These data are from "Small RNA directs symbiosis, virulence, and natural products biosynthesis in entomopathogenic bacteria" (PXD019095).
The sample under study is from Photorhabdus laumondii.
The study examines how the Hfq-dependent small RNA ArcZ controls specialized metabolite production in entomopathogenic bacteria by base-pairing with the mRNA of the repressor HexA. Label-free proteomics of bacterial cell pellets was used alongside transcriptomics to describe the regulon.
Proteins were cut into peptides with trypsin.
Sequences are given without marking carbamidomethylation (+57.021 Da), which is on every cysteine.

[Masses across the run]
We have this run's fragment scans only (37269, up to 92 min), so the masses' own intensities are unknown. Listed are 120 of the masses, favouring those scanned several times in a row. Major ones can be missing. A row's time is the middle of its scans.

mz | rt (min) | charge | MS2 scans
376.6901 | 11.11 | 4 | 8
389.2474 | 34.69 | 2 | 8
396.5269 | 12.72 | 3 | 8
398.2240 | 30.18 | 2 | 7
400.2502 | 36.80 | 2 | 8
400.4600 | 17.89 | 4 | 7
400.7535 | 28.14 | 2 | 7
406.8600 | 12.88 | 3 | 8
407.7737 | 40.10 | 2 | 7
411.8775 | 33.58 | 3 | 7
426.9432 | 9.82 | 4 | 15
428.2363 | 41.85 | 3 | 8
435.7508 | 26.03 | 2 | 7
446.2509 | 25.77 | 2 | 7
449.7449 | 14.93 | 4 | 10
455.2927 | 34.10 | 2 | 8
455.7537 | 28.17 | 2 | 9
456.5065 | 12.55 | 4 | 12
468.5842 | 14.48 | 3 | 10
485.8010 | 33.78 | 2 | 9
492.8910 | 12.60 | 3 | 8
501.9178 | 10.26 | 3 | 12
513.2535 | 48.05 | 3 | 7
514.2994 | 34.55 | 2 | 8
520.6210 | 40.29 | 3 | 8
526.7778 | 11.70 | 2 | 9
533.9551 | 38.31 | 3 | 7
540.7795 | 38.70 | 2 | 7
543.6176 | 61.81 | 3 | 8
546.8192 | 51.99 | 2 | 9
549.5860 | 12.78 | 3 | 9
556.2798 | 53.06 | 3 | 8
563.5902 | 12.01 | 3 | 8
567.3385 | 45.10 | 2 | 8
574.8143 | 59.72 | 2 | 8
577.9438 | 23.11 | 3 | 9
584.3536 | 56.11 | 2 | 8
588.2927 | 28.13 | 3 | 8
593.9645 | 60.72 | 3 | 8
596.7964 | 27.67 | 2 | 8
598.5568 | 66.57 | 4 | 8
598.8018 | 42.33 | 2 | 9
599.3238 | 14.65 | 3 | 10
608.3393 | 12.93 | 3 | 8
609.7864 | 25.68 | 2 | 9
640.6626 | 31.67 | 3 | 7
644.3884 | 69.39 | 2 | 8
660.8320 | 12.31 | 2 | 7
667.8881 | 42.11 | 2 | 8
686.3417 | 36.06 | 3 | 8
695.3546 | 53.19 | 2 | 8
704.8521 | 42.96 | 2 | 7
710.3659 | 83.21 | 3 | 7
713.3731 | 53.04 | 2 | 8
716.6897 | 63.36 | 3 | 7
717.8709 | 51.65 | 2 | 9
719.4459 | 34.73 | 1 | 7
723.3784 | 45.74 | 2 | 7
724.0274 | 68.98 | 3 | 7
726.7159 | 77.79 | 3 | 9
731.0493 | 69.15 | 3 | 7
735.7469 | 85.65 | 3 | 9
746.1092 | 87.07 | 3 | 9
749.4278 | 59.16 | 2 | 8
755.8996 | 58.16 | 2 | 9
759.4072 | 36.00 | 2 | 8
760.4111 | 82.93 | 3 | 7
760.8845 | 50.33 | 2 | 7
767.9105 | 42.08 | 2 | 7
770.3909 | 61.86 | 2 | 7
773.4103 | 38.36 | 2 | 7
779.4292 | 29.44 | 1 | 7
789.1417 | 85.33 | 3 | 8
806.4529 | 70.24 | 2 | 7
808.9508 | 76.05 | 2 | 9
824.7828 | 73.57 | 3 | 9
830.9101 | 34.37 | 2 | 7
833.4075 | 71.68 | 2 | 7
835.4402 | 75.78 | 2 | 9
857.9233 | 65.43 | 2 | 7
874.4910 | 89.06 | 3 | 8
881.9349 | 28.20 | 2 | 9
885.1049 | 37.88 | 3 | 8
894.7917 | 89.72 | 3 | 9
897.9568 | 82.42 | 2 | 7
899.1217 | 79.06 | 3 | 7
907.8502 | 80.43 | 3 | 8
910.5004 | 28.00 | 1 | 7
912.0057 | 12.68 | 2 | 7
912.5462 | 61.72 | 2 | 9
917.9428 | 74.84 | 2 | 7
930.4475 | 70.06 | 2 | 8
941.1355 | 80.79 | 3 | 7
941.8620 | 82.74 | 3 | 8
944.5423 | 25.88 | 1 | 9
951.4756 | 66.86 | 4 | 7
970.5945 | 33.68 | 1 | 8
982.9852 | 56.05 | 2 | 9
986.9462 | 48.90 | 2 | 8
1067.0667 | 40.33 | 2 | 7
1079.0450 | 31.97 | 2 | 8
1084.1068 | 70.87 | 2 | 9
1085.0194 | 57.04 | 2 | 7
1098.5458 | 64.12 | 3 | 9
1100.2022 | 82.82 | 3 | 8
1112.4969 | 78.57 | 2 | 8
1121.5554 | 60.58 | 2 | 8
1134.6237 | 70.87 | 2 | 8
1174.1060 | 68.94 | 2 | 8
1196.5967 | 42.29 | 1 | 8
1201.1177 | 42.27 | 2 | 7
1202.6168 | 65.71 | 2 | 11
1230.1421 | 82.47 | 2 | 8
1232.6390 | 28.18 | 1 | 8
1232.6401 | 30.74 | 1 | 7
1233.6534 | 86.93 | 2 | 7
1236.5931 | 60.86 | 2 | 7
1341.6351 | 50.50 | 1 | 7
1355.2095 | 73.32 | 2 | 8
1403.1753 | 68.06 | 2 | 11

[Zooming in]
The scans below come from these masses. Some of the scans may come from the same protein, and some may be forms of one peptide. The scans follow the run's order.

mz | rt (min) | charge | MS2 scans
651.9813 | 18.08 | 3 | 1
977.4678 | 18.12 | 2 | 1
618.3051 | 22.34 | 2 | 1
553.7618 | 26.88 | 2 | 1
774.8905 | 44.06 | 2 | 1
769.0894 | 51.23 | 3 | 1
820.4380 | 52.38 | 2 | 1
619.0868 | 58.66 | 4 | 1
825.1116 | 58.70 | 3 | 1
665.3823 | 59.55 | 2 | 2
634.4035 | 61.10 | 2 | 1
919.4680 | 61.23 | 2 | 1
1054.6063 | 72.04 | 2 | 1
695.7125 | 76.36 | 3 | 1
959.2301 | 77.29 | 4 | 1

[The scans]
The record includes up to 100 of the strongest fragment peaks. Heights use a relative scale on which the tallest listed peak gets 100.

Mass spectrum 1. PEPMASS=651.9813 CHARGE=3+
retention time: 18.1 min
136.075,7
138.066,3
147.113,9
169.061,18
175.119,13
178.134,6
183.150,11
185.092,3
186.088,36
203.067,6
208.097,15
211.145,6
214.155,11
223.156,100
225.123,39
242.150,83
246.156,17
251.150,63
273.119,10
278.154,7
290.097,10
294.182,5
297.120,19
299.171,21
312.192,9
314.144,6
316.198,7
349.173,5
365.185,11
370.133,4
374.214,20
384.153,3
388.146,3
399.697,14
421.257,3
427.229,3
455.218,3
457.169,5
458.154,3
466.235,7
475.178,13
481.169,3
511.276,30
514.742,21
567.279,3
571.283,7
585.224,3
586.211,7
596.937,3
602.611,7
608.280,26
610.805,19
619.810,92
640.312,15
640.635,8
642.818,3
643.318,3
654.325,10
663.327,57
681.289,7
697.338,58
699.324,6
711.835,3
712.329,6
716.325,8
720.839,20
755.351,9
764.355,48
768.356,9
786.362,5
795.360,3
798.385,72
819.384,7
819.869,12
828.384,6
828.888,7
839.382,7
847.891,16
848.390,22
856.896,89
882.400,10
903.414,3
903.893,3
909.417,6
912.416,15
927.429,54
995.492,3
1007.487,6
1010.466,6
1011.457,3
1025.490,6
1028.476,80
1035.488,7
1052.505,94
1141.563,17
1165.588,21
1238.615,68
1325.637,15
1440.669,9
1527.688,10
Explained peaks: y(1) +R 175.12 | y(2) +A 246.16 | y(3) +Q 374.21 | y(4) +H 511.28 | y(5) +E 640.31 | y(6) +G 697.34 | y(6)²⁺ 349.17 | y(7) +T 798.39 | y(7)²⁺ 399.70 | y(8) +E 927.43 | y(9) +T 1028.48 | y(9)²⁺ 514.74 | y(10) +L 1141.56 | y(10)²⁺ 571.28 | y(11) +P 1238.62 | y(11)²⁺ 619.81 | y(12) +S 1325.64 | y(12)²⁺ 663.33 | y(13) +D 1440.67 | y(13)²⁺ 720.84 | y(14)²⁺ +S 764.36 | y(15)²⁺ +Q 828.38 | y(16)²⁺ +G 856.90 | b(2) +IQ 242.15 | b(3) +G 299.17 | b(4) +Q 427.23 | b(7) +SDS 716.33 | y(9)-NH3 1011.46 | y(11)-H2O²⁺ 610.81 | y(12)-H2O²⁺ 654.33 | y(13)-H2O²⁺ 711.84 | y(13)-NH3²⁺ 712.33 | y(14)-H2O²⁺ 755.35 | y(15)-H2O²⁺ 819.38 | y(15)-NH3²⁺ 819.87 | y(16)-H2O²⁺ 847.89 | y(16)-NH3²⁺ 848.39 | y(17)-NH3²⁺ 912.42 | b(2)-NH3 225.12 | b(8)-H2O 795.36 | a(2) 214.16 | internal-PL-CO 183.15 | internal-SP 185.09 | internal-QG 186.09 | internal-SD 203.07 | internal-PL 211.15 | internal-GQS 273.12 | internal-SDS 290.10 | internal-PLT-H2O 294.18 | internal-PLT 312.19 | internal-QGQ 314.14 | internal-GQSD 388.15 | y(15)²⁺ iso1 828.89
Peptide: IQGQSDSPLTETGEHQAR (confidence 0.99)
Source protein: Probable phosphoglycerate mutase GpmB (gpmB, Q7N900)

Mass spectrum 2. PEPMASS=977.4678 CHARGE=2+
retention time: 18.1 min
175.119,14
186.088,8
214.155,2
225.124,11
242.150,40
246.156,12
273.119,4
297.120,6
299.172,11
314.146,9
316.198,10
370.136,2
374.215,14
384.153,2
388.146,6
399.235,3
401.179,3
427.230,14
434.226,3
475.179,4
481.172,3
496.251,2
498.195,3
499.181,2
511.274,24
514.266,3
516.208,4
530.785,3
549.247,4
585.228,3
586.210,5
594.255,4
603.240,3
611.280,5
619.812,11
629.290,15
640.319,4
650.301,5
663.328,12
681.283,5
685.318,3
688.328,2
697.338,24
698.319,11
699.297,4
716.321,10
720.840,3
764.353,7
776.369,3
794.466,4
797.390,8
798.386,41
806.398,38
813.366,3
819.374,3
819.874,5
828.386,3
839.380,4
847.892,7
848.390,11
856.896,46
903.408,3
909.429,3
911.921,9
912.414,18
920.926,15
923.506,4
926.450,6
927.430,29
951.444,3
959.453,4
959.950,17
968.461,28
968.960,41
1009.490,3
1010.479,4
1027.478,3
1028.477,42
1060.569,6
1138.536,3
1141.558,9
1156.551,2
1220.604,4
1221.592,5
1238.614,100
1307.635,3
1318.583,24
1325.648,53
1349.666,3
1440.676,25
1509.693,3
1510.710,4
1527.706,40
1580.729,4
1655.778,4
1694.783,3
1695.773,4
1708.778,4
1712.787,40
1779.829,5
The same neutral mass as scan 1, at another charge and at about the same time. Recurring here: that scan's y(11)²⁺, y(12), y(12)²⁺, y(13), y(13)²⁺, y(14)²⁺, y(15)²⁺ and y(16)²⁺.
Explained peaks: y(1) +R 175.12 | y(2) +A 246.16 | y(3) +Q 374.22 | y(4) +H 511.27 | y(5) +E 640.32 | y(6) +G 697.34 | y(7) +T 798.39 | y(8) +E 927.43 | y(9) +T 1028.48 | y(10) +L 1141.56 | y(11) +P 1238.61 | y(11)²⁺ 619.81 | y(12) +S 1325.65 | y(12)²⁺ 663.33 | y(13) +D 1440.68 | y(13)²⁺ 720.84 | y(14) +S 1527.71 | y(14)²⁺ 764.35 | y(15) +Q 1655.78 | y(15)²⁺ 828.39 | y(16) +G 1712.79 | y(16)²⁺ 856.90 | y(17)²⁺ +Q 920.93 | b(2) +IQ 242.15 | b(3) +G 299.17 | b(4) +Q 427.23 | b(5) +S 514.27 | b(6) +D 629.29 | b(7) +S 716.32 | b(11) 1156.55 | b(15) 1580.73 | b(16) +Q 1708.78 | b(17) +A 1779.83 | y(11)-H2O 1220.60 | y(11)-NH3 1221.59 | y(12)-H2O 1307.64 | y(14)-H2O 1509.69 | y(15)-H2O²⁺ 819.37 | y(15)-NH3²⁺ 819.87 | y(16)-H2O 1694.78 | y(16)-NH3 1695.77 | y(16)-H2O²⁺ 847.89 | y(16)-NH3²⁺ 848.39 | y(17)-H2O²⁺ 911.92 | y(17)-NH3²⁺ 912.41 | b(2)-NH3 225.12 | b(5)-H2O 496.25 | b(6)-H2O 611.28 | b(7)-NH3 699.30 | b(9)-NH3 909.43 | b(10)-H2O 1009.49 | b(10)-NH3 1010.48 | b(11)-H2O 1138.54 | a(2) 214.16 | a(4) 399.24 | a(7) 688.33 | precursor-H2O²⁺ 968.46 | precursor-NH3²⁺ 968.96 | internal-QG 186.09 | internal-GQS 273.12 | internal-QGQ 314.15 | internal-GQSD 388.15 | internal-QGQS 401.18 | y(14)-H2O iso1 1510.71
Peptide: IQGQSDSPLTETGEHQAR (confidence 0.99)
Source protein: Probable phosphoglycerate mutase GpmB (gpmB, Q7N900)

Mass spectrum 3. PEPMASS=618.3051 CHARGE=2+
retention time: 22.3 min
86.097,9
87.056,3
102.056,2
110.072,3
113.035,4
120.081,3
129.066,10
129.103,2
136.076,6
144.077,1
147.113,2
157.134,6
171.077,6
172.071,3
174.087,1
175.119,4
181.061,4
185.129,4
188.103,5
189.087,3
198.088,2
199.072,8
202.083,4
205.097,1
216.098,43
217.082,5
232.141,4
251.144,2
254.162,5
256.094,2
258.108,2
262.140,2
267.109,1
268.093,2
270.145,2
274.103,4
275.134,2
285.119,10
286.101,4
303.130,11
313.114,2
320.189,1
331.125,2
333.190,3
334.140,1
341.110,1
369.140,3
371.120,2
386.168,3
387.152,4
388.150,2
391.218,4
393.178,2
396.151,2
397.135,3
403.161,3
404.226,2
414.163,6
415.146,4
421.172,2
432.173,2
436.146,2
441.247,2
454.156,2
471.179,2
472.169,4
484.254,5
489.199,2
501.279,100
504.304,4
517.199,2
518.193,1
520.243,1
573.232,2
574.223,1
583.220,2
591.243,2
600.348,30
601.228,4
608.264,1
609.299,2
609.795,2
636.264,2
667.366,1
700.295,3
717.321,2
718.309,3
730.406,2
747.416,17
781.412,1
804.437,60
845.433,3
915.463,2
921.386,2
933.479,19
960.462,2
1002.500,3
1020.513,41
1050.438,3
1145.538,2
Explained peaks: y(1) +R 175.12 | y(2) +G 232.14 | y(3) +T 333.19 | y(4) +A 404.23 | y(5) +P 501.28 | y(6) +V 600.35 | y(7) +F 747.42 | y(8) +G 804.44 | y(9) +E 933.48 | y(10) +S 1020.51 | b(2) +TN 216.10 | b(3) +S 303.13 | b(4) +E 432.17 | b(5) +G 489.20 | b(6) +F 636.26 | y(5)-NH3 484.25 | y(9)-H2O 915.46 | y(10)-H2O 1002.50 | b(2)-H2O 198.09 | b(2)-NH3 199.07 | b(3)-H2O 285.12 | b(3)-NH3 286.10 | b(4)-H2O 414.16 | b(4)-NH3 415.15 | b(5)-NH3 472.17 | b(7)-H2O 717.32 | b(7)-NH3 718.31 | a(2) 188.10 | a(3) 275.13 | a(6) 608.26 | precursor-H2O²⁺ 609.30 | precursor-NH3²⁺ 609.80 | internal-NS-CO 174.09 | internal-SE-CO 189.09 | internal-NS 202.08 | internal-GF 205.10 | internal-SE 217.08 | internal-SEG-H2O 256.09 | internal-PAT 270.15 | internal-SEG 274.10 | internal-NSE-H2O 313.11 | internal-NSE 331.13 | internal-EGF 334.14 | internal-NSEG 388.15 | internal-SEGF 421.17 | immonium N 87.06 | immonium E 102.06 | immonium F 120.08
Peptide: TNSEGFVPATGR (confidence 0.99)
Source protein: NADPH-dependent 7-cyano-7-deazaguanine reductase (queF, Q7N8Q7)
Likely also present: RPHLYNNNDINQLDK (3+, m/z 618.65): y(1) 147.11 | b(2) 254.16 | y(2) 262.14 | b(3) 391.22 | b(4) 504.30 | b(5) 667.37 | y(6) 730.41 | b(6) 781.41 | y(7) 845.43

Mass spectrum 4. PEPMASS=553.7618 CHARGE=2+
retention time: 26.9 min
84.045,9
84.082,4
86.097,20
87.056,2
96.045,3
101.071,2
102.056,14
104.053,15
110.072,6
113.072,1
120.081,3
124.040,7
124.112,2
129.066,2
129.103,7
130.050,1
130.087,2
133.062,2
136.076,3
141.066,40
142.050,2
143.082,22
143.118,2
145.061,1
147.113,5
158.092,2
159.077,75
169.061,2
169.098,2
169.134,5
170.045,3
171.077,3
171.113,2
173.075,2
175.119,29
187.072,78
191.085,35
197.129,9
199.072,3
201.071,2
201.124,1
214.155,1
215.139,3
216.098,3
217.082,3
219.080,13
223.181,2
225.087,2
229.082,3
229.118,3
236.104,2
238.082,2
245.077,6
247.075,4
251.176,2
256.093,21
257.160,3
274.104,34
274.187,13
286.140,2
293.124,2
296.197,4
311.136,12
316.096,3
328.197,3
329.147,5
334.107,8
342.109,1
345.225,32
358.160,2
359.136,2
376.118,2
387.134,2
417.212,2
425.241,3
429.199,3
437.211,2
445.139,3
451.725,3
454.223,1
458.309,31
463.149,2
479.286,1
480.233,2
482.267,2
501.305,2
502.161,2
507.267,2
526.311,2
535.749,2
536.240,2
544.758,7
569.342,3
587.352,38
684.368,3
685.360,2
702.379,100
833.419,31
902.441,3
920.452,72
Explained peaks: y(1) +R 175.12 | y(2) +V 274.19 | y(3) +A 345.23 | y(4) +L 458.31 | y(5) +E 587.35 | y(6) +D 702.38 | y(7) +M 833.42 | y(7)²⁺ 417.21 | y(8) +S 920.45 | b(2) +GE 187.07 | b(3) +S 274.10 | y(1)-NH3 158.09 | y(2)-NH3 257.16 | y(3)-NH3 328.20 | y(5)-H2O 569.34 | y(6)-H2O 684.37 | y(8)-H2O 902.44 | y(8)-H2O²⁺ 451.73 | b(2)-H2O 169.06 | b(3)-H2O 256.09 | b(4)-H2O 387.13 | b(5)-H2O 502.16 | a(2) 159.08 | precursor-H2O²⁺ 544.76 | internal-AV-CO 143.12 | internal-AV 171.11 | internal-SM-CO 191.09 | internal-ES-H2O 199.07 | internal-SM-H2O 201.07 | internal-ES 217.08 | internal-SM 219.08 | internal-DE 245.08 | internal-MD 247.08 | internal-SMD-H2O 316.10 | internal-SMD 334.11 | internal-DEL 358.16 | internal-MDE 376.12 | internal-DELA 429.20 | internal-ESMD 463.15 | immonium E-H2O 84.05 | immonium L/I 86.10 | immonium E 102.06 | immonium M 104.05 | y(6)-H2O iso1 685.36
Peptide: GESMDELAVR (confidence 0.99)
Source protein: Probable phosphoglycerate mutase GpmB (gpmB, Q7N900)

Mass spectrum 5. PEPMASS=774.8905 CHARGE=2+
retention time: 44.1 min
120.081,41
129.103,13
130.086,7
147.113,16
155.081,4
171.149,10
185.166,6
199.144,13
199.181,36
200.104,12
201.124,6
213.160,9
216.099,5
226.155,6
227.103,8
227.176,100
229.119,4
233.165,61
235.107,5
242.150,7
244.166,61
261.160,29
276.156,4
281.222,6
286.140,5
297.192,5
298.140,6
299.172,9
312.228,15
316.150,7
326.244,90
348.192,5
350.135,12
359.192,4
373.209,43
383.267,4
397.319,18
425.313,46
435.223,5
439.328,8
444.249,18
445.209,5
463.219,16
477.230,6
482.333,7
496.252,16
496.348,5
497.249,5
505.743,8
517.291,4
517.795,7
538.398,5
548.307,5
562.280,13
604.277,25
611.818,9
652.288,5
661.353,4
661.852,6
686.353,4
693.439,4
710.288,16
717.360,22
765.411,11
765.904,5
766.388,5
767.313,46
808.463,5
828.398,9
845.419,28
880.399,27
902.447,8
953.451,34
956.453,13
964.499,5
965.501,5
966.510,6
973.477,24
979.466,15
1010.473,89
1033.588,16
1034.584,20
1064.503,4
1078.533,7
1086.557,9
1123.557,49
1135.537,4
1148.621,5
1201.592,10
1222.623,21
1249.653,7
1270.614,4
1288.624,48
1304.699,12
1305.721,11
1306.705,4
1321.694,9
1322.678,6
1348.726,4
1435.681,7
Explained peaks: y(1) +K 147.11 | y(2) +E 276.16 | y(3) +P 373.21 | y(4) +A 444.25 | y(5) +C 604.28 | y(6) +L 717.36 | y(7) +Q 845.42 | y(8) +Q 973.48 | y(9) +L 1086.56 | y(10) +D 1201.59 | y(11) +S 1288.62 | y(12) +F 1435.68 | b(2) +IF 261.16 | b(3) +S 348.19 | b(4) +D 463.22 | y(1)-H2O 129.10 | y(1)-NH3 130.09 | y(7)-NH3 828.40 | y(8)-NH3 956.45 | y(11)-H2O 1270.61 | b(4)-H2O 445.21 | b(6)-H2O 686.35 | a(2) 233.17 | a(4) 435.22 | internal-APE 298.14 | internal-SDL 316.15 | internal-FSD 350.14 | immonium F 120.08
Peptide: IFSDLQQLCAPEK (confidence 0.99)
Source protein: NADPH-dependent 7-cyano-7-deazaguanine reductase (queF, Q7N8Q7)

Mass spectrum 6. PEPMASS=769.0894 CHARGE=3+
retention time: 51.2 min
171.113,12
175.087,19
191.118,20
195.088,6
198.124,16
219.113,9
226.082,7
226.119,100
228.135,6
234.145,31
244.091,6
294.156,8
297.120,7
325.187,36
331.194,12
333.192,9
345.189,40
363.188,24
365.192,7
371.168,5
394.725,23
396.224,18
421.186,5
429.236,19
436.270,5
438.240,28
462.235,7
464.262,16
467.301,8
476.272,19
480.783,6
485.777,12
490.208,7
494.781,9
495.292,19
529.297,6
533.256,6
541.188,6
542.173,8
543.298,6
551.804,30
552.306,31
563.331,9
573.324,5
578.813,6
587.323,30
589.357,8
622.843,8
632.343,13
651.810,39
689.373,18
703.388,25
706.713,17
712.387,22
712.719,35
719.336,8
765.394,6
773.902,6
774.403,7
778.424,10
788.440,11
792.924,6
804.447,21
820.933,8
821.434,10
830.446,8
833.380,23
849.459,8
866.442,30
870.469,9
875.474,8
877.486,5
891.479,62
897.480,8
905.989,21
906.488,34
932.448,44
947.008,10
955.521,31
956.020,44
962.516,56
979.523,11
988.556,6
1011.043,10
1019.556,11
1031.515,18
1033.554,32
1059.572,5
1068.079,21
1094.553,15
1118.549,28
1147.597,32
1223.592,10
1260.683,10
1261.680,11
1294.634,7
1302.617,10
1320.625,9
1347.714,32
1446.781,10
Explained peaks: y(2) +SK 234.15 | y(3) +E 363.19 | y(4) +I 476.27 | y(5) +L 589.36 | y(7) +TN 804.45 | y(8) +S 891.48 | y(9) +A 962.52 | y(10) +A 1033.55 | y(11) +N 1147.60 | y(12) +L 1260.68 | y(13) +S 1347.71 | y(14) +V 1446.78 | y(16)²⁺ +GH 820.93 | y(17)²⁺ +V 870.47 | y(18)²⁺ +A 905.99 | y(19)²⁺ +V 955.52 | y(20)²⁺ +Q 1019.56 | y(21)²⁺ +P 1068.08 | y(21)³⁺ 712.39 | b(2) +GL 171.11 | b(4) +PQ 396.22 | b(5) +V 495.29 | y(18)-NH3²⁺ 897.48 | y(19)-NH3²⁺ 947.01 | y(20)-NH3²⁺ 1011.04 | y(21)-NH3²⁺ 1059.57 | b(17)-H2O²⁺ 792.92 | b(19)-H2O²⁺ 906.49 | a(5) 467.30 | internal-AVG 228.14 | internal-VGH 294.16 | internal-PQV 325.19 | internal-AVGH 365.19 | y(21)³⁺ iso1 712.72 | y(16)²⁺ iso1 821.43 | y(19)²⁺ iso1 956.02 | y(12) iso1 1261.68
Peptide: GLPQVAVGHVSLNAASTNLIESK (confidence 0.99)
Source protein: NADPH-dependent 7-cyano-7-deazaguanine reductase (queF, Q7N8Q7)

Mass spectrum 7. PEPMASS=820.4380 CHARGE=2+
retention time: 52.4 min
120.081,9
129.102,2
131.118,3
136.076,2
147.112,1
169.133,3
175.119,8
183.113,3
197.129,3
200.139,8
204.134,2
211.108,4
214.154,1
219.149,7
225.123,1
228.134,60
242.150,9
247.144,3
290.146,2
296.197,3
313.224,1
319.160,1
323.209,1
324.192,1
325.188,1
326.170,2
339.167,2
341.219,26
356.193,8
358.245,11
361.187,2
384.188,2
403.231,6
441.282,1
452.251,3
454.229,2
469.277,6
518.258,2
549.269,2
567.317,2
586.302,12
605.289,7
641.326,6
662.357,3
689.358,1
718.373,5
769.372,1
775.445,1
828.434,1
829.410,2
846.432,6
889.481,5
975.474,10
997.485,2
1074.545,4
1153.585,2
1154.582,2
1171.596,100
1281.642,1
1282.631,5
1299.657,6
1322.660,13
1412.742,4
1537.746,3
Explained peaks: y(1) +R 175.12 | y(2) +D 290.15 | y(3) +I 403.23 | y(4) +D 518.26 | y(5) +S 605.29 | y(6) +L 718.37 | y(7) +Q 846.43 | y(8) +E 975.47 | y(9) +V 1074.55 | y(10) +P 1171.60 | y(10)²⁺ 586.30 | y(11) +Q 1299.66 | y(12) +L 1412.74 | b(2) +IN 228.13 | b(3) +L 341.22 | b(4) +Q 469.28 | y(7)-NH3 829.41 | y(10)-H2O 1153.59 | y(11)-H2O 1281.64 | y(11)-NH3 1282.63 | y(11)-H2O²⁺ 641.33 | b(2)-NH3 211.11 | b(3)-H2O 323.21 | b(3)-NH3 324.19 | b(4)-NH3 452.25 | a(2) 200.14 | a(3) 313.22 | a(4) 441.28 | internal-PV-CO 169.13 | internal-PV 197.13 | internal-LQ-CO 214.15 | internal-LQ 242.15 | internal-QPV 325.19 | internal-PVE 326.17 | internal-NLQ 356.19 | internal-QPVE 454.23 | internal-PVEQL 567.32
Peptide: INLQPVEQLSDIDR (confidence 0.99)
Source protein: Photorhabdus luminescens subsp. laumondii TTO1 complete genome segment 12/17 (plu3261, Q7N241)

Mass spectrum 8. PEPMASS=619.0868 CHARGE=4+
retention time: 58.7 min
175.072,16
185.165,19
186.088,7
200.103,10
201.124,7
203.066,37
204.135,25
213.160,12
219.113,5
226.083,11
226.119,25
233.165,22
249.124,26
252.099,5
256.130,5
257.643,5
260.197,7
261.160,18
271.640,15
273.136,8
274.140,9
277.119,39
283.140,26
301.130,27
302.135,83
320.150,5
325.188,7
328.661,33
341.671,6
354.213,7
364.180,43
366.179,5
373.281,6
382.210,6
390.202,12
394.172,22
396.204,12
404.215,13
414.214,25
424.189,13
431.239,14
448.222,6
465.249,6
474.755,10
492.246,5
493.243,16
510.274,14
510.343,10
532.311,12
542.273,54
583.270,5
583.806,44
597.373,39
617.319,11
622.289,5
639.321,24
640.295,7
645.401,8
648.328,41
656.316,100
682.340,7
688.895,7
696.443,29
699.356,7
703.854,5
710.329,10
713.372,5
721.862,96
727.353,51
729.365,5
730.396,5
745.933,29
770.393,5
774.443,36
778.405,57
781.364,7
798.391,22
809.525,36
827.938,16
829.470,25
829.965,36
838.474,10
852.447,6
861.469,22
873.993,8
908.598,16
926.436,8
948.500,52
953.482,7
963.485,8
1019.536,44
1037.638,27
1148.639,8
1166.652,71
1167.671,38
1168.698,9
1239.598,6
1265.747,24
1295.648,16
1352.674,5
Explained peaks: y(2) +LK 260.20 | y(3) +L 373.28 | y(4) +H 510.34 | y(5) +S 597.37 | y(6) +V 696.44 | y(7) +L 809.53 | y(8) +V 908.60 | y(9) +E 1037.64 | y(11) +VE 1265.75 | y(13)²⁺ +PQ 745.93 | y(14)²⁺ +G 774.44 | y(15)²⁺ +Q 838.47 | y(16)²⁺ +A 873.99 | b(2) +HY 301.13 | b(3) +L 414.21 | b(4) +Q 542.27 | b(4)²⁺ 271.64 | b(5) +N 656.32 | b(5)²⁺ 328.66 | b(6) +A 727.35 | b(6)²⁺ 364.18 | b(7) +A 798.39 | y(12)-NH3²⁺ 688.90 | y(15)-H2O²⁺ 829.47 | y(15)-NH3²⁺ 829.97 | b(3)-H2O 396.20 | b(5)-NH3²⁺ 320.15 | b(6)-NH3 710.33 | b(7)-NH3 781.36 | a(2) 273.14 | a(6) 699.36 | a(7) 770.39 | internal-VL-CO 185.17 | internal-NA 186.09 | internal-AQ 200.10 | internal-VL 213.16 | internal-PQ 226.12 | internal-QGP 283.14 | internal-PQV 325.19 | internal-GPQV 382.21 | internal-PQVEE 583.27 | internal-PQVEEV 682.34
Peptide: HYLQNAAQGPQVEEVLVSHLLK (confidence 0.99)
Source protein: NADPH-dependent 7-cyano-7-deazaguanine reductase (queF, Q7N8Q7)
Likely also present: SDVLFEFASSELKAEGK (3+, m/z 619.65): b(2) 203.07 | y(2) 204.14 | b(3) 302.14 | y(4) 404.22 | y(5) 532.31 | y(6) 645.40 | y(8) 861.47 | y(9) 948.50 | y(10) 1019.54 | y(12) 1295.65

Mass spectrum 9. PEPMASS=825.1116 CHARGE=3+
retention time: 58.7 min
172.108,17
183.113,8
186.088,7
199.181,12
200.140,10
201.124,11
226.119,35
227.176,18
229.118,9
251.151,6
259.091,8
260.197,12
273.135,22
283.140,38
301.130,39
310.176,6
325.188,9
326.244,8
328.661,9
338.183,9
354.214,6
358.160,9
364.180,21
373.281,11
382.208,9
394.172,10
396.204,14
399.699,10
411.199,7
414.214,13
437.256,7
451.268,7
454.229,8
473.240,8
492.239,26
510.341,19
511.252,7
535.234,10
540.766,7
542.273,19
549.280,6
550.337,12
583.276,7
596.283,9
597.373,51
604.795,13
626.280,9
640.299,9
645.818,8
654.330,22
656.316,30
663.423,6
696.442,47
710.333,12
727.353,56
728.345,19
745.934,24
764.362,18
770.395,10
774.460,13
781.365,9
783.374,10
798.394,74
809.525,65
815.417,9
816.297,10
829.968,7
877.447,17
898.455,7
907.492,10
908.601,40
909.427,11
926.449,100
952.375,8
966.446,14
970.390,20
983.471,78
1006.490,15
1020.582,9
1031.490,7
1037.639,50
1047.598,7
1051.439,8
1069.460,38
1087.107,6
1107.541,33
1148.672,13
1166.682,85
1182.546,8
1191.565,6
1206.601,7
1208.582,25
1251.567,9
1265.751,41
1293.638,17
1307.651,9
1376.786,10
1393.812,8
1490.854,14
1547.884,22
Same neutral mass as scan 8, at another charge and at about the same time. Recurring here: scan 8's y(4), y(5), y(6), y(7), y(8), y(9), y(11) and y(13)²⁺.
Explained peaks: y(2) +LK 260.20 | y(3) +L 373.28 | y(4) +H 510.34 | y(5) +S 597.37 | y(6) +V 696.44 | y(7) +L 809.53 | y(8) +V 908.60 | y(9) +E 1037.64 | y(10) +E 1166.68 | y(11) +V 1265.75 | y(12) +Q 1393.81 | y(13) +P 1490.85 | y(13)²⁺ 745.93 | y(14) +G 1547.88 | y(20)²⁺ 1087.11 | b(2) +HY 301.13 | b(3) +L 414.21 | b(4) +Q 542.27 | b(5) +N 656.32 | b(5)²⁺ 328.66 | b(6) +A 727.35 | b(6)²⁺ 364.18 | b(7) +A 798.39 | b(7)²⁺ 399.70 | b(8) +Q 926.45 | b(9) +G 983.47 | b(9)²⁺ 492.24 | b(10)²⁺ +P 540.77 | b(11) +Q 1208.58 | b(11)²⁺ 604.80 | b(12) +V 1307.65 | b(12)²⁺ 654.33 | b(14)²⁺ +EE 783.37 | y(10)-H2O 1148.67 | y(12)-NH3 1376.79 | y(15)-NH3²⁺ 829.97 | b(3)-H2O 396.20 | b(6)-NH3 710.33 | b(7)-NH3 781.37 | b(8)-NH3 909.43 | b(9)-NH3 966.45 | b(11)-NH3 1191.57 | b(11)-NH3²⁺ 596.28 | b(12)-NH3²⁺ 645.82 | a(2) 273.14 | a(7) 770.40 | a(8) 898.46 | internal-NA 186.09 | internal-LL-CO 199.18 | internal-VE-CO 201.12 | internal-PQ 226.12 | internal-LL 227.18 | internal-VE 229.12 | internal-HL 251.15 | internal-EE 259.09 | internal-QGP 283.14 | internal-PQV 325.19 | internal-SHL 338.18 | internal-VEE 358.16 | internal-GPQV 382.21 | internal-QGPQ 411.20 | internal-LVSH 437.26 | internal-SHLL 451.27 | internal-PQVE 454.23 | internal-PQVEE 583.28 | b(6) iso1 728.35
Peptide: HYLQNAAQGPQVEEVLVSHLLK (confidence 0.99)
Source protein: NADPH-dependent 7-cyano-7-deazaguanine reductase (queF, Q7N8Q7)

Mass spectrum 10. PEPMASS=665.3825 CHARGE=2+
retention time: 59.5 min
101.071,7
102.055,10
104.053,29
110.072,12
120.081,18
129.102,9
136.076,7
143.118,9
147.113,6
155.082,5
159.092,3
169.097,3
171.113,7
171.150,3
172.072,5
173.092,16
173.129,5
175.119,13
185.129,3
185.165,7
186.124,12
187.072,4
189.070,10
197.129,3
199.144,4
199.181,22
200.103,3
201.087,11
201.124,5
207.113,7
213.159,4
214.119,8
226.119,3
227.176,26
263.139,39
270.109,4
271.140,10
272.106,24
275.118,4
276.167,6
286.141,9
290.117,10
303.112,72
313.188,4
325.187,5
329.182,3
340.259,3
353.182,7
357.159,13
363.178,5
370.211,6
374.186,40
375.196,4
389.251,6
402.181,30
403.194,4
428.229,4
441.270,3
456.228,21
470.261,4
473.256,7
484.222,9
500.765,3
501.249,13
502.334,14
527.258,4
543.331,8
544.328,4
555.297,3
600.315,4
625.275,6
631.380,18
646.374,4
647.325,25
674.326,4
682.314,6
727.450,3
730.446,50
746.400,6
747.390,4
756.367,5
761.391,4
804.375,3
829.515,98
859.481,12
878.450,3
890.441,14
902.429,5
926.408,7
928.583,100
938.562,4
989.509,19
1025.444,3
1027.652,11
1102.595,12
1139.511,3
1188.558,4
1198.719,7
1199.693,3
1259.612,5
Explained peaks: no assignments
Peptide: no peptide assigned

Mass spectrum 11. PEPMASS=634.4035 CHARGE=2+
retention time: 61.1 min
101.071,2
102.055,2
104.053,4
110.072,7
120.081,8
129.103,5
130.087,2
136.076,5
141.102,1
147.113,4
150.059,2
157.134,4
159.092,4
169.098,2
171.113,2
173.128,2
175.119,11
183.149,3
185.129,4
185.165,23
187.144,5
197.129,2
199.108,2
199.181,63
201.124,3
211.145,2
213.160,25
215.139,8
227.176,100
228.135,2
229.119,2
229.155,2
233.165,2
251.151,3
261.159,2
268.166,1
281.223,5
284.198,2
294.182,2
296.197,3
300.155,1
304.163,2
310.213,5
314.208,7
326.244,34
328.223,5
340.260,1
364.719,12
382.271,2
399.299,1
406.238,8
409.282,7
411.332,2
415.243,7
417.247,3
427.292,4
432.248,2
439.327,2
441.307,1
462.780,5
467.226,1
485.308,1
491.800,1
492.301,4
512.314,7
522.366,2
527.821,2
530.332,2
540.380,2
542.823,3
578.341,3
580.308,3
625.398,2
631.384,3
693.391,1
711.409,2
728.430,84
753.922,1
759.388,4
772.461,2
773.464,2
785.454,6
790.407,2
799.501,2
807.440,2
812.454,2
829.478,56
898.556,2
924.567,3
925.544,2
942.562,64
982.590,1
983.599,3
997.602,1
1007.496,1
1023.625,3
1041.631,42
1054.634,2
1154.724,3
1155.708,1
Explained peaks: y(1) +R 175.12 | y(2) +E 304.16 | y(3) +I 417.25 | y(4) +L 530.33 | y(5) +T 631.38 | y(6) +P 728.43 | y(6)²⁺ 364.72 | y(7) +T 829.48 | y(7)²⁺ 415.24 | y(8) +L 942.56 | y(9) +V 1041.63 | y(10) +L 1154.72 | b(2) +LL 227.18 | b(3) +V 326.24 | b(4) +L 439.33 | b(5) +T 540.38 | y(4)-H2O 512.31 | y(6)-NH3 711.41 | y(7)-NH3 812.45 | y(7)-H2O²⁺ 406.24 | y(8)-NH3 925.54 | y(8)-H2O²⁺ 462.78 | y(9)-H2O 1023.63 | b(5)-H2O 522.37 | a(2) 199.18 | a(4) 411.33 | precursor-H2O²⁺ 625.40 | internal-TP-CO 171.11 | internal-LV-CO 185.17 | internal-LT-CO 187.14 | internal-LT-H2O 197.13 | internal-TP 199.11 | internal-LV 213.16 | internal-LT 215.14 | internal-VLT-H2O 296.20 | internal-TPT 300.16 | internal-TLI-H2O 310.21 | internal-VLT 314.21 | internal-TLI 328.22 | internal-LVLT 427.29 | immonium E 102.06
Peptide: LLVLTPTLIER (confidence 0.99)
Source protein: Ribose operon repressor (rbsR, A0A6L9JNC7)

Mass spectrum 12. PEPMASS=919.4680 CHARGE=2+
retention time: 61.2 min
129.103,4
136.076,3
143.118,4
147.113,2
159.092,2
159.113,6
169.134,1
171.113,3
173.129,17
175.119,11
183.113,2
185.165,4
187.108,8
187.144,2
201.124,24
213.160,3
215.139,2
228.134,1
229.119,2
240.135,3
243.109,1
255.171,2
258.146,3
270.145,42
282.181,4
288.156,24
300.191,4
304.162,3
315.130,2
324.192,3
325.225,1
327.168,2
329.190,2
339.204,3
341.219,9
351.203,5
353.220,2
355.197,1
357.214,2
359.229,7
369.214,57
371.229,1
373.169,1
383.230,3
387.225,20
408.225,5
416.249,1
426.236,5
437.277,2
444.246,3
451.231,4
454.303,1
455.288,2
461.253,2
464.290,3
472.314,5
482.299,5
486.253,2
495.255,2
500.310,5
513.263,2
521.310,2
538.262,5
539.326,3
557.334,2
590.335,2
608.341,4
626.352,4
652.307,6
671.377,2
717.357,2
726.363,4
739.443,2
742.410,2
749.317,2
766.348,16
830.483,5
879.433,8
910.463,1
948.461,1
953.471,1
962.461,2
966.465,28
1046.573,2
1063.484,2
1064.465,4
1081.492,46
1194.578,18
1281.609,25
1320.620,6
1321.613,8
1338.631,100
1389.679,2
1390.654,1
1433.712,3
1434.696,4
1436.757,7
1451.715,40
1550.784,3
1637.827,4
Explained peaks: y(1) +R 175.12 | y(2) +E 304.16 | y(3) +F 451.23 | y(4) +S 538.26 | y(5) +N 652.31 | y(6) +N 766.35 | y(7) +L 879.43 | y(8) +S 966.47 | y(9) +D 1081.49 | y(10) +I 1194.58 | y(11) +S 1281.61 | y(12) +G 1338.63 | y(13) +I 1451.72 | y(13)²⁺ 726.36 | y(14) +V 1550.78 | y(15) +S 1637.83 | b(2) +SL 201.12 | b(3) +S 288.16 | b(4) +V 387.23 | b(5) +I 500.31 | b(6) +G 557.33 | y(6)-NH3 749.32 | y(8)-H2O 948.46 | y(9)-H2O 1063.48 | y(9)-NH3 1064.47 | y(12)-H2O 1320.62 | y(12)-NH3 1321.61 | y(13)-H2O 1433.71 | y(13)-NH3 1434.70 | y(13)-H2O²⁺ 717.36 | b(2)-H2O 183.11 | b(3)-H2O 270.15 | b(4)-H2O 369.21 | b(5)-H2O 482.30 | b(7)-H2O 626.35 | b(8)-H2O 739.44 | a(2) 173.13 | a(4) 359.23 | a(5) 472.31 | precursor-H2O²⁺ 910.46 | internal-IG-CO 143.12 | internal-SV-CO 159.11 | internal-IG 171.11 | internal-VI-CO 185.17 | internal-SV 187.11 | internal-VI 213.16 | internal-LN 228.13 | internal-ID 229.12 | internal-IGS-H2O 240.14 | internal-IGS 258.15 | internal-LSV-H2O 282.18 | internal-LSV 300.19 | internal-SVIG 357.21 | internal-IGSI 371.23 | internal-GSID 373.17
Peptide: SLSVIGSIDSLNNSFER (confidence 0.99)
Source protein: Alcohol dehydrogenase catalytic domain-containing protein (GPY51_14935, A0A6L9JLA6)

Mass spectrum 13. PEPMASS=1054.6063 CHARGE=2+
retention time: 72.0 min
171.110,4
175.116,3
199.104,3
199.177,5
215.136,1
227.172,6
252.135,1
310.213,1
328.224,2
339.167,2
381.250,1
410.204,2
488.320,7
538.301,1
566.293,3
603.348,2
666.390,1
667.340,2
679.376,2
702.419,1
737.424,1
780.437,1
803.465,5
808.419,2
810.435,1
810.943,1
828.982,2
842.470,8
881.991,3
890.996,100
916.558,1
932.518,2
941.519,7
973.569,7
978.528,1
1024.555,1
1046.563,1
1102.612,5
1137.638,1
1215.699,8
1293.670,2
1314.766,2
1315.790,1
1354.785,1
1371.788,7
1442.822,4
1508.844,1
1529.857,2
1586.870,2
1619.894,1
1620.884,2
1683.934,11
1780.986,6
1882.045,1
Explained peaks: y(4) 488.32 | y(5) +D 603.35 | y(6) +V 702.42 | y(7) +T 803.47 | y(9) +GI 973.57 | y(10) +E 1102.61 | y(11) +L 1215.70 | y(12) +V 1314.77 | y(13) +G 1371.79 | y(14) +A 1442.82 | y(15) +S 1529.86 | y(16) +G 1586.87 | y(17) +P 1683.93 | y(17)²⁺ 842.47 | y(18) +P 1780.99 | y(18)²⁺ 891.00 | y(19) +T 1882.05 | y(19)²⁺ 941.52 | b(3) +LIT 328.22 | b(7) 666.39 | b(8) +A 737.42 | b(17) 1620.88 | y(18)-H2O²⁺ 881.99 | y(19)-H2O²⁺ 932.52 | b(3)-H2O 310.21 | internal-GI 171.11 | internal-TP 199.10 | internal-II-CO 199.18 | internal-IT 215.14 | internal-II 227.17 | internal-PPG 252.14 | internal-PPGS 339.17 | internal-PPGSA 410.20 | y(12) iso1 1315.79
Peptide: LITPPGSAGVLEGITVDSIIR (confidence 0.99)
Source protein: Aminodeoxychorismate lyase (plu1438, Q7N6V0)

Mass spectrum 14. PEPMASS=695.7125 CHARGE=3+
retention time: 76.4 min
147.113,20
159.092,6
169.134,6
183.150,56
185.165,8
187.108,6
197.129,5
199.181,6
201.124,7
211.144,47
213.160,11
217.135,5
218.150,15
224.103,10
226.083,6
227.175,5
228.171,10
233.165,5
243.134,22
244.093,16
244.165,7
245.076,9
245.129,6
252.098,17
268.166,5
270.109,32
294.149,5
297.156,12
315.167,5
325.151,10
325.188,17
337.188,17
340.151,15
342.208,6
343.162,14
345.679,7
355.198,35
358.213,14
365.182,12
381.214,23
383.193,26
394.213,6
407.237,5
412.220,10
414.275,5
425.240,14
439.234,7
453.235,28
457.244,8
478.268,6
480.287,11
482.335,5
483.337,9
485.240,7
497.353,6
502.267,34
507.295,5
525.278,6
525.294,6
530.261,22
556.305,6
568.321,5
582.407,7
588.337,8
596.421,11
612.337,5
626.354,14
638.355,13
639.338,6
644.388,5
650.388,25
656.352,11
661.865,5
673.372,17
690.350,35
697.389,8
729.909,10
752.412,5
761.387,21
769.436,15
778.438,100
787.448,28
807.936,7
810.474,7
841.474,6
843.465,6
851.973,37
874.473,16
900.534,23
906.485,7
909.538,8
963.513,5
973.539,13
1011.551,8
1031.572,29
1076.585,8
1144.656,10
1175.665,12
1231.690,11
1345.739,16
Explained peaks: no assignments
Peptide: unidentified

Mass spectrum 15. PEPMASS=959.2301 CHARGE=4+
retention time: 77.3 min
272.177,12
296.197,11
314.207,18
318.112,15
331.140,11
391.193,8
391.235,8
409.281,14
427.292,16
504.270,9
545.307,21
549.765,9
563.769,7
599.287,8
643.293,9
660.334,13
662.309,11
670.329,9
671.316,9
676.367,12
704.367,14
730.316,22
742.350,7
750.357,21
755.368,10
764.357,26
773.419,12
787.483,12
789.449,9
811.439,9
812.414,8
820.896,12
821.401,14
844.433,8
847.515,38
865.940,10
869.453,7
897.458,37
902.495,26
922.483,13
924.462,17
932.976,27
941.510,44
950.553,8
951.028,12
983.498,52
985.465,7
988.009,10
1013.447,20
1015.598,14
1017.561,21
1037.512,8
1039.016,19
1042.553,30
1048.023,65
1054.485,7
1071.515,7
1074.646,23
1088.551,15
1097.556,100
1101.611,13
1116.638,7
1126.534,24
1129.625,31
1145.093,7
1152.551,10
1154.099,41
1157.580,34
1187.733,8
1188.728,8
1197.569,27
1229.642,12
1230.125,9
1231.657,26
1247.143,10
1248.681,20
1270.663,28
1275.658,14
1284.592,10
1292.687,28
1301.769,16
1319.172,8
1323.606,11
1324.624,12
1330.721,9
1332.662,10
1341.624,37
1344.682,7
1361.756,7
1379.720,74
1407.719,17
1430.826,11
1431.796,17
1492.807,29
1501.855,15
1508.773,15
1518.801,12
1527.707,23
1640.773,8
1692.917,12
Explained peaks: y(4) 545.31 | y(5) +D 660.33 | y(6) +L 773.42 | y(8) +PA 941.51 | y(9) +T 1042.55 | y(10) +D 1157.58 | y(11) +L 1270.66 | y(12) +H 1407.72 | y(12)²⁺ 704.37 | y(13) +T 1508.77 | y(14)²⁺ +I 811.44 | y(16)²⁺ +GD 897.46 | y(17)²⁺ +A 932.98 | y(18)²⁺ +T 983.50 | y(19)²⁺ +E 1048.02 | y(20)²⁺ +V 1097.56 | y(21)²⁺ +I 1154.10 | y(22)²⁺ +W 1247.14 | y(23)²⁺ +G 1275.66 | y(24)²⁺ +S 1319.17 | b(5) 643.29 | b(6) +S 730.32 | b(8) +PW 1013.45 | b(9) +L 1126.53 | b(9)²⁺ 563.77 | b(10) +A 1197.57 | b(10)²⁺ 599.29 | b(11) +S 1284.59 | b(12) +G 1341.62 | b(12)²⁺ 671.32 | b(13) +W 1527.71 | b(13)²⁺ 764.36 | b(14) +I 1640.77 | b(14)²⁺ 820.90 | b(17)²⁺ +VET 985.47 | y(19)-H2O²⁺ 1039.02 | y(20)-H2O²⁺ 1088.55 | y(21)-H2O²⁺ 1145.09 | b(12)-H2O 1323.61 | b(12)-H2O²⁺ 662.31 | internal-SGW 331.14 | b(14)²⁺ iso1 821.40 | b(12)-H2O iso1 1324.62
Peptide: VDYQHSPWLASGWIVETAGDITHLDTPALDELQR (confidence 0.99)
Source protein: Probable phosphoglycerate mutase GpmB (gpmB, Q7N900)
Likely also present: GMEVAENLNIPVFMIIK (2+, m/z 959.52): b(3) 318.11 | y(7) 847.52 | b(10) 1071.52 | y(9) 1074.65 | y(10) 1187.73 | y(11) 1301.77 | y(12) 1430.83 | y(13) 1501.86

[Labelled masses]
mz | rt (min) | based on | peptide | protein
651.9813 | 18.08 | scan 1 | IQGQSDSPLTETGEHQAR | gpmB
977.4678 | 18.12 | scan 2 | IQGQSDSPLTETGEHQAR | gpmB
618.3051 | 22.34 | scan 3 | TNSEGFVPATGR | queF
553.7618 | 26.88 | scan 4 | GESMDELAVR | gpmB
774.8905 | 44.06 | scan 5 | IFSDLQQLCAPEK | queF
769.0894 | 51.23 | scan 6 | GLPQVAVGHVSLNAASTNLIESK | queF
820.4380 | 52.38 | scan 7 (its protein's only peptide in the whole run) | INLQPVEQLSDIDR | Photorhabdus luminescens subsp. laumondii TTO1 complete genome segment 12/17 (Q7N241) (rests on one peptide)
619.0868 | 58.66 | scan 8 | HYLQNAAQGPQVEEVLVSHLLK | queF
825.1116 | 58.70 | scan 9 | HYLQNAAQGPQVEEVLVSHLLK | queF
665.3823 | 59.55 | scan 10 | unknown | -
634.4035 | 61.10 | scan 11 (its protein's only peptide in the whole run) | LLVLTPTLIER | rbsR (rests on one peptide)
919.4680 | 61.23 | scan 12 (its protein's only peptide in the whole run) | SLSVIGSIDSLNNSFER | Alcohol dehydrogenase catalytic domain-containing protein (A0A6L9JLA6) (rests on one peptide)
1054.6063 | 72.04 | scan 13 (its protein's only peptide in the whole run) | LITPPGSAGVLEGITVDSIIR | Aminodeoxychorismate lyase (Q7N6V0) (rests on one peptide)
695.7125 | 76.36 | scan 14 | unknown | -
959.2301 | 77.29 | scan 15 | VDYQHSPWLASGWIVETAGDITHLDTPALDELQR | gpmB

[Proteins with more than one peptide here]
- Scans 1, 2, 4 and 15: 3 peptides of Probable phosphoglycerate mutase GpmB (gpmB, Q7N900). These scans cover residues 20-37, 119-128 and 182-215 of its 215 residues.
- Scans 3, 5, 6, 8 and 9: 4 peptides of NADPH-dependent 7-cyano-7-deazaguanine reductase (queF, Q7N8Q7). These scans cover residues 69-91, 165-186, 235-247 and 267-278 of its 282 residues.